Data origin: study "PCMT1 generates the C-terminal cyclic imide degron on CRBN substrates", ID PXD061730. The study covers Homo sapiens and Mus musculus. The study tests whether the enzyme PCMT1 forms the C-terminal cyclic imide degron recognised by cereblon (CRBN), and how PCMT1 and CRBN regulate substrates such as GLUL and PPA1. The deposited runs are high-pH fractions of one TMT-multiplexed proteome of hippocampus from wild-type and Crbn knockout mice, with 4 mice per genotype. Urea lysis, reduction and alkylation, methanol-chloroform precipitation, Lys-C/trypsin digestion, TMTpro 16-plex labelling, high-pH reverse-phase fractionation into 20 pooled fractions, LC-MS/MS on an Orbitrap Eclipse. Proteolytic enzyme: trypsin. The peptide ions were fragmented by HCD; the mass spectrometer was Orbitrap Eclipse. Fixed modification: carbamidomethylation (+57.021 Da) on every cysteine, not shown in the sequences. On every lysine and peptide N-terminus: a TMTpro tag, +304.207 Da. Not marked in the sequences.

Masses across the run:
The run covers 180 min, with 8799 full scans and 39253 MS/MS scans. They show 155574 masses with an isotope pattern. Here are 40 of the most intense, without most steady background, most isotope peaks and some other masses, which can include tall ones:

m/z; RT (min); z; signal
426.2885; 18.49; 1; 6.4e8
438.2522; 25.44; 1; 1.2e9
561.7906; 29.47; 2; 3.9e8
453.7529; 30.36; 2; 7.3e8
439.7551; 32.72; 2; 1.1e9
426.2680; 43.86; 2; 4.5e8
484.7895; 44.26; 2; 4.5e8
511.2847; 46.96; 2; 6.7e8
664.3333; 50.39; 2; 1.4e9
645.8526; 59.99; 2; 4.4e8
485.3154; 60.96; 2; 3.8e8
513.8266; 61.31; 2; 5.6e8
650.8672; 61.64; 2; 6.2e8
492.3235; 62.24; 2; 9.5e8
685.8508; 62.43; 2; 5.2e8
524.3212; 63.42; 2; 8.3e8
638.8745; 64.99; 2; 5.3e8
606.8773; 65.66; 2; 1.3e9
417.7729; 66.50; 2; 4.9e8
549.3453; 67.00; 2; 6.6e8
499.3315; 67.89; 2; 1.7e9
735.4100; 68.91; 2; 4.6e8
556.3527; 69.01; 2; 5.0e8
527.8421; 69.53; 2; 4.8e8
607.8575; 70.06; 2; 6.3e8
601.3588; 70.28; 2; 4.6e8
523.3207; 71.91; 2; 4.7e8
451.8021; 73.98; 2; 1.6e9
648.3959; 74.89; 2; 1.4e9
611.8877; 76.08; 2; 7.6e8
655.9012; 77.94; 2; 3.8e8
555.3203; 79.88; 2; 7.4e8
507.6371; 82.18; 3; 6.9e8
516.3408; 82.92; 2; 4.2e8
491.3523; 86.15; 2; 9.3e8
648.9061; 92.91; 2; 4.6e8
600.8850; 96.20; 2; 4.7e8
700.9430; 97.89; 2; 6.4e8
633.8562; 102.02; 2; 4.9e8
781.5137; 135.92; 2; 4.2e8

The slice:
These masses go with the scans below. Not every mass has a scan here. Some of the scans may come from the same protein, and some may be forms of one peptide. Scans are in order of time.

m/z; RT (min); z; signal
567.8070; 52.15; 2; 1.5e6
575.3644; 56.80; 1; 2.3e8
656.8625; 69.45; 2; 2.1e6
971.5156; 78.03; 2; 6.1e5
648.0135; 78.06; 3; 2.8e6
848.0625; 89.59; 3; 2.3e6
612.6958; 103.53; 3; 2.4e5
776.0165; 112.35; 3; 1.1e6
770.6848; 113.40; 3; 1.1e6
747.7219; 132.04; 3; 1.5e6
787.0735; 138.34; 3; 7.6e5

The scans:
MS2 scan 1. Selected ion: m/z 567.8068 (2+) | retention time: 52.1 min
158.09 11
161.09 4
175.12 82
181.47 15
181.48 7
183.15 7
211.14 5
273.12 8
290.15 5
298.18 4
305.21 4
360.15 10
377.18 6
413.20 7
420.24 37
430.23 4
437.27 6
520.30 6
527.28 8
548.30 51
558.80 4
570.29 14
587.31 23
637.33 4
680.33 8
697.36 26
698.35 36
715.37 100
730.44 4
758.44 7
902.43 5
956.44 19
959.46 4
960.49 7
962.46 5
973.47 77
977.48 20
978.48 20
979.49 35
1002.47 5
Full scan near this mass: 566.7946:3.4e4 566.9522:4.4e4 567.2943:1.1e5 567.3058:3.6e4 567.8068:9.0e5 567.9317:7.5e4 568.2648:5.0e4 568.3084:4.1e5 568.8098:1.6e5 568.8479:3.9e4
Labelled peaks: 715.37 y(6) | 175.12 y(1) | 548.30 b(2) | 420.24 b(1) | 698.35 y(6)-NH3 | 697.36 y(6)-H2O | 587.31 y(5) | 570.29 y(5)-NH3 | 158.09 y(1)-NH3 | 360.15 y(3)-NH3 | 273.12 y(2)-NH3 | 183.15 int PL-CO | 413.20 int PLSD | 960.49 b(6) | 758.44 b(4) | 520.30 a(2) | 377.18 y(3) | 211.14 int PL | 290.15 y(2) | 558.80 parent-H2O++ | 298.18 int PLS | 305.21 intact tag | 730.44 a(4)
Assignment: DQPLSDR
Certainty: near certain
From: Lysine--tRNA ligase (Kars1, Q8R2P8)

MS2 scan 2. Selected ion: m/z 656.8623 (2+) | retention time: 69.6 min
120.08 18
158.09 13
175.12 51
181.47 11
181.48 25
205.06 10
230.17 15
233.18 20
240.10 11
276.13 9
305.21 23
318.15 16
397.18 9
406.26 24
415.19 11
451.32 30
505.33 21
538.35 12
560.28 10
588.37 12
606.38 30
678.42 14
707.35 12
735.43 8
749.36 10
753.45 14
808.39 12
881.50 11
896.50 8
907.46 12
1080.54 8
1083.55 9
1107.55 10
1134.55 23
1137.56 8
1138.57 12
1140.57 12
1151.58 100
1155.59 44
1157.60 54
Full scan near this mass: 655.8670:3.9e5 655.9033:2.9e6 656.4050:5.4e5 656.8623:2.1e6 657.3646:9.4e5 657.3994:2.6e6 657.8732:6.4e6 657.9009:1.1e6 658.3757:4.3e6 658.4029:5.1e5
Labelled peaks: 175.12 y(1) | 606.38 b(3) | 406.26 b(1) | 305.21 intact tag | 505.33 b(2) | 120.08 imm F | 753.45 b(4) | 158.09 y(1)-NH3 | 808.39 y(6) | 907.46 y(7) | 707.35 y(5) | 588.37 b(3)-H2O | 415.19 y(3)-NH3 | 881.50 b(5) | 560.28 y(4) | 735.43 b(4)-H2O
Assignment: TVTFQQER
Certainty: near certain
From: Thyroid hormone receptor interactor 11 (Trip11, B2RY51)

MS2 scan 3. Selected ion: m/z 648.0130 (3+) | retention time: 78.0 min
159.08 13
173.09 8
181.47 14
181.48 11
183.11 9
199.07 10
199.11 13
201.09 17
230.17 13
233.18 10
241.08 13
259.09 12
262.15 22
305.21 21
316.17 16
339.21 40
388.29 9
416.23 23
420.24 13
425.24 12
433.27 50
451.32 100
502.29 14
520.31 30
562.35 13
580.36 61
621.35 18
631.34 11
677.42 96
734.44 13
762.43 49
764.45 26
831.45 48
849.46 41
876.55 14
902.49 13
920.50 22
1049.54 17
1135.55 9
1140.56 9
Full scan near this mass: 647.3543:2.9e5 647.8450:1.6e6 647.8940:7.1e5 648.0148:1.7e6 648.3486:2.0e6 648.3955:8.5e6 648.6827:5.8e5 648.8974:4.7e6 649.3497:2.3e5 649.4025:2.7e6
Labelled peaks: 451.32 y(1) | 677.42 y(3) | 580.36 y(2) | 433.27 b(1) | 762.43 b(4) | 831.45 b(5)-H2O | 849.46 b(5) | 339.21 y(3)++ | 520.31 b(2) | 764.45 y(4) | 920.50 b(6) | 305.21 intact tag | 621.35 a(3) | 1049.54 b(7) | 201.09 int AE | 502.29 b(2)-H2O | 734.44 a(4) | 902.49 b(6)-H2O | 159.08 int SA | 241.08 int EE-H2O | 562.35 y(2)-H2O | 259.09 int EE | 631.34 b(3)-H2O | 173.09 int AE-CO
Assignment: QSELSAEESPEK
Certainty: near certain
From: Coiled-coil domain-containing protein 93 (Ccdc93, Q7TQK5)

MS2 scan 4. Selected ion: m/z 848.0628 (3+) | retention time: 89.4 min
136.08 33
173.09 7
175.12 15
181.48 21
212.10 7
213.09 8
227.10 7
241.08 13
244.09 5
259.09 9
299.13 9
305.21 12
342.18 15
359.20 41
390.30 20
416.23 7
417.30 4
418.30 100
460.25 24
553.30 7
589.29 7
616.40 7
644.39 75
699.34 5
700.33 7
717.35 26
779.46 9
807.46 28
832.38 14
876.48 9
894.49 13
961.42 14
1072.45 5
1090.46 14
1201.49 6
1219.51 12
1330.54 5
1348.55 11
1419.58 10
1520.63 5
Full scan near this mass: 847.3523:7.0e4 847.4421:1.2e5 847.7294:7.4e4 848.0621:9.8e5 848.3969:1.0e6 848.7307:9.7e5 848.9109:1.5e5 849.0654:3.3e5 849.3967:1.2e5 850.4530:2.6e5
Labelled peaks: 418.30 b(1) | 644.39 b(3) | 359.20 y(3) | 136.08 imm Y | 807.46 b(4) | 717.35 y(6) | 460.25 y(4) | 390.30 a(1) | 175.12 y(1) | 342.18 y(3)-NH3 | 1090.46 y(9) | 961.42 y(8) | 832.38 y(7) | 894.49 b(5) | 241.08 int EE-H2O | 305.21 intact tag | 1219.51 y(10) | 1348.55 y(11) | 1419.58 y(12) | 779.46 a(4) | 259.09 int EE | 876.48 b(5)-H2O | 589.29 y(5) | 700.33 y(6)-NH3 | 173.09 int TA | 616.40 a(3) | 227.10 int PE | 1201.49 y(10)-H2O | 699.34 y(6)-H2O | 1330.54 y(11)-H2O | 244.09 int DQ | 1520.63 y(13) | 1072.45 y(9)-H2O
Assignment: LPEYSQTAEEEEDQETPSR
Certainty: near certain
From: Apoptotic chromatin condensation inducer in the nucleus (Acin1, Q9JIX8)

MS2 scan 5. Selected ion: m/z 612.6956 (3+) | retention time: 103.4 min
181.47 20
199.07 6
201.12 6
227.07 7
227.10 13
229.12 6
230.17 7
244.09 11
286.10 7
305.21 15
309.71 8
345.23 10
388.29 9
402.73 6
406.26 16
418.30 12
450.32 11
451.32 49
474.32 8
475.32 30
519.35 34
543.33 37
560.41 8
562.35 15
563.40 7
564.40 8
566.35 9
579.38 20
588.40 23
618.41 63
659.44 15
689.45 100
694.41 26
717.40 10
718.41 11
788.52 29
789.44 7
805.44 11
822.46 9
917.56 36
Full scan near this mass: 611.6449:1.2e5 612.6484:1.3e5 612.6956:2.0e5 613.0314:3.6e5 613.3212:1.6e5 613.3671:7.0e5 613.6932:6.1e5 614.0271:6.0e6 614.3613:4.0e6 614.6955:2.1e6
Labelled peaks: 451.32 y(1) | 305.21 intact tag | 418.30 b(1) | 566.35 y(2)
Assignment: IASQELGPAVDK
Certainty: likely
From: Protein bicaudal D homolog 2 (Bicd2, Q921C5), if the peptide is right
Probable co-eluting peptide: TIVAVEVQDQK (3+, m/z 613.37): 519.35 b(2) | 579.38 y(2) | 618.41 b(3) | 689.45 b(4) | 694.41 y(3) | 788.52 b(5) | 822.46 y(4) | 917.56 b(6)

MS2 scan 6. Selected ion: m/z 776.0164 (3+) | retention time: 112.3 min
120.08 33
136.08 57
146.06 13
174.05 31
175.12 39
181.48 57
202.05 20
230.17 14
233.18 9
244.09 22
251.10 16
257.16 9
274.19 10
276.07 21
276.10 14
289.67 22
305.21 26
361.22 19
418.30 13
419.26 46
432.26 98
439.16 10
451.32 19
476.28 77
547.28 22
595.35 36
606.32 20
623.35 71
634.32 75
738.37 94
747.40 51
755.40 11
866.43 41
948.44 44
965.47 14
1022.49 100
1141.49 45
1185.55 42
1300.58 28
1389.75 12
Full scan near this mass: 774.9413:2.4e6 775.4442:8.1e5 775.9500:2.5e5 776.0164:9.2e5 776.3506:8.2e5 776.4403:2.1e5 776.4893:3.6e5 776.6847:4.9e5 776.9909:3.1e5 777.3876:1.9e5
Labelled peaks: 1022.49 y(9) | 432.26 y(4) | 738.37 b(4) | 476.28 b(2) | 634.32 y(6) | 623.35 b(3) | 136.08 imm Y | 747.40 y(7) | 419.26 b(1) | 1141.49 b(7) | 948.44 y(8)-NH3 | 1185.55 y(10) | 866.43 b(5) | 175.12 y(1) | 595.35 a(3) | 120.08 imm F | 1300.58 y(11) | 305.21 intact tag | 244.09 int DQ | 547.28 y(5) | 276.07 int CD | 606.32 b(3)-NH3 | 361.22 y(3) | 965.47 y(8) | 276.10 int GW[Dioxidation] | 274.19 y(2) | 439.16 int YGW[Dioxidation] | 257.16 y(2)-NH3
Assignment: NGFDQCDYGW[Dioxidation]LSDASVR
Certainty: very likely
From: Versican core protein (Vcan, Q62059)

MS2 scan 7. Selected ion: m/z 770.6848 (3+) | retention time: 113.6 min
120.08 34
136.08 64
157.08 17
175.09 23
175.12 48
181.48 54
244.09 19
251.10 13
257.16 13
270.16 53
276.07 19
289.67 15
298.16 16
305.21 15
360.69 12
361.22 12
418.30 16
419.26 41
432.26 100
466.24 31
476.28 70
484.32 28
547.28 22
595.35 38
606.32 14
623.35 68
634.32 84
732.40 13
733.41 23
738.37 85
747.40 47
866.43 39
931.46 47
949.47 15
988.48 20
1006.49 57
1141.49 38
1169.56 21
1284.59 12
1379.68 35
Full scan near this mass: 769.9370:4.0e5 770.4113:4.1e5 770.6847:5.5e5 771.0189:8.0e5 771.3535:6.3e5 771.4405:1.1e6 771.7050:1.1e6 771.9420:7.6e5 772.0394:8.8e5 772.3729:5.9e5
Relative to scan 6, this peptide measures about 15.99 Da lighter. Recurring here: scan 6's b(5), b(7), y(1), y(3), y(4), y(5), y(6) and y(7). Moved by the same mass: scan 6's y(8) to 949.47, y(9) to 1006.49, y(10) to 1169.56, y(11) to 1284.59.
Labelled peaks: 432.26 y(4) | 738.37 b(4) | 634.32 y(6) | 476.28 b(2) | 623.35 b(3) | 136.08 imm Y | 1006.49 y(9) | 175.12 y(1) | 747.40 y(7) | 931.46 y(8)-H2O | 419.26 b(1) | 866.43 b(5) | 1141.49 b(7) | 595.35 a(3) | 120.08 imm F | 466.24 y(8)-H2O++ | 547.28 y(5) | 1169.56 y(10) | 988.48 y(9)-H2O | 244.09 int DQ | 276.07 int CD | 949.47 y(8) | 305.21 intact tag | 606.32 b(3)-NH3 | 257.16 y(2)-NH3 | 361.22 y(3) | 1284.59 y(11)
Assignment: NGFDQCDYGW[Oxidation]LSDASVR
Certainty: very likely
From: Versican core protein (Vcan, Q62059)

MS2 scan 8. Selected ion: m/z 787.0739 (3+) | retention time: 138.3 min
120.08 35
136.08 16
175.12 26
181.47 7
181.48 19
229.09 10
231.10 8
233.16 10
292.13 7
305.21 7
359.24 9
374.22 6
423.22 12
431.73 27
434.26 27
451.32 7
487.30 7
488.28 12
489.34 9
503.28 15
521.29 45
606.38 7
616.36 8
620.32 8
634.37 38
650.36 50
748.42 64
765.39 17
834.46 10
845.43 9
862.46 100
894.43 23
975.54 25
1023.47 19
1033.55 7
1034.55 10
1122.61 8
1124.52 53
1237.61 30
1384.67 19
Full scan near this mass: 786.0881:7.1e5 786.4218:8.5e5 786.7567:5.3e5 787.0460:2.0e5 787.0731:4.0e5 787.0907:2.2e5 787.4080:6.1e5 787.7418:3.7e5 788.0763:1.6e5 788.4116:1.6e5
Labelled peaks: 862.46 b(5) | 748.42 b(4) | 1124.52 y(9) | 650.36 y(5) | 521.29 b(2) | 634.37 b(3) | 120.08 imm F | 1237.61 y(10) | 434.26 b(1) | 175.12 y(1) | 975.54 b(6) | 894.43 y(7) | 1023.47 y(8) | 1384.67 y(11) | 765.39 y(6) | 136.08 imm Y | 503.28 b(2)-H2O | 834.46 a(5) | 229.09 int NN | 359.24 y(3) | 845.43 b(5)-NH3 | 616.36 b(3)-H2O | 231.10 int TE | 1122.61 b(7) | 487.30 y(4) | 606.38 a(3) | 305.21 intact tag | 292.13 int YQ
Assignment: ESLNNLFITEEDYQALR
Certainty: near certain
From: Clathrin heavy chain 1 (Cltc, Q68FD5)

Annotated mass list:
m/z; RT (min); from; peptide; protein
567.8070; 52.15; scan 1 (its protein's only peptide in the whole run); DQPLSDR; Kars1 (rests on one peptide)
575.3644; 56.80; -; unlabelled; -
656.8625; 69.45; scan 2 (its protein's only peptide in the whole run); TVTFQQER; Trip11 (rests on one peptide)
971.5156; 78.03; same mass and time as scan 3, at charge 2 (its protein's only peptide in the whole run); QSELSAEESPEK; Ccdc93 (rests on one peptide)
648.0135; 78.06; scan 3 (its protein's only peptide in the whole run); QSELSAEESPEK; Ccdc93 (rests on one peptide)
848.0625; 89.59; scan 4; LPEYSQTAEEEEDQETPSR; Acin1
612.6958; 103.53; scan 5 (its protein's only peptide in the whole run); IASQELGPAVDK (uncertain); Bicd2, if the peptide is right (rests on one peptide)
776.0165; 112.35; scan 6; NGFDQCDYGW[Dioxidation]LSDASVR; Vcan
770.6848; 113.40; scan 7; NGFDQCDYGW[Oxidation]LSDASVR; Vcan
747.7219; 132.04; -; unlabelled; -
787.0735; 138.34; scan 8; ESLNNLFITEEDYQALR; Cltc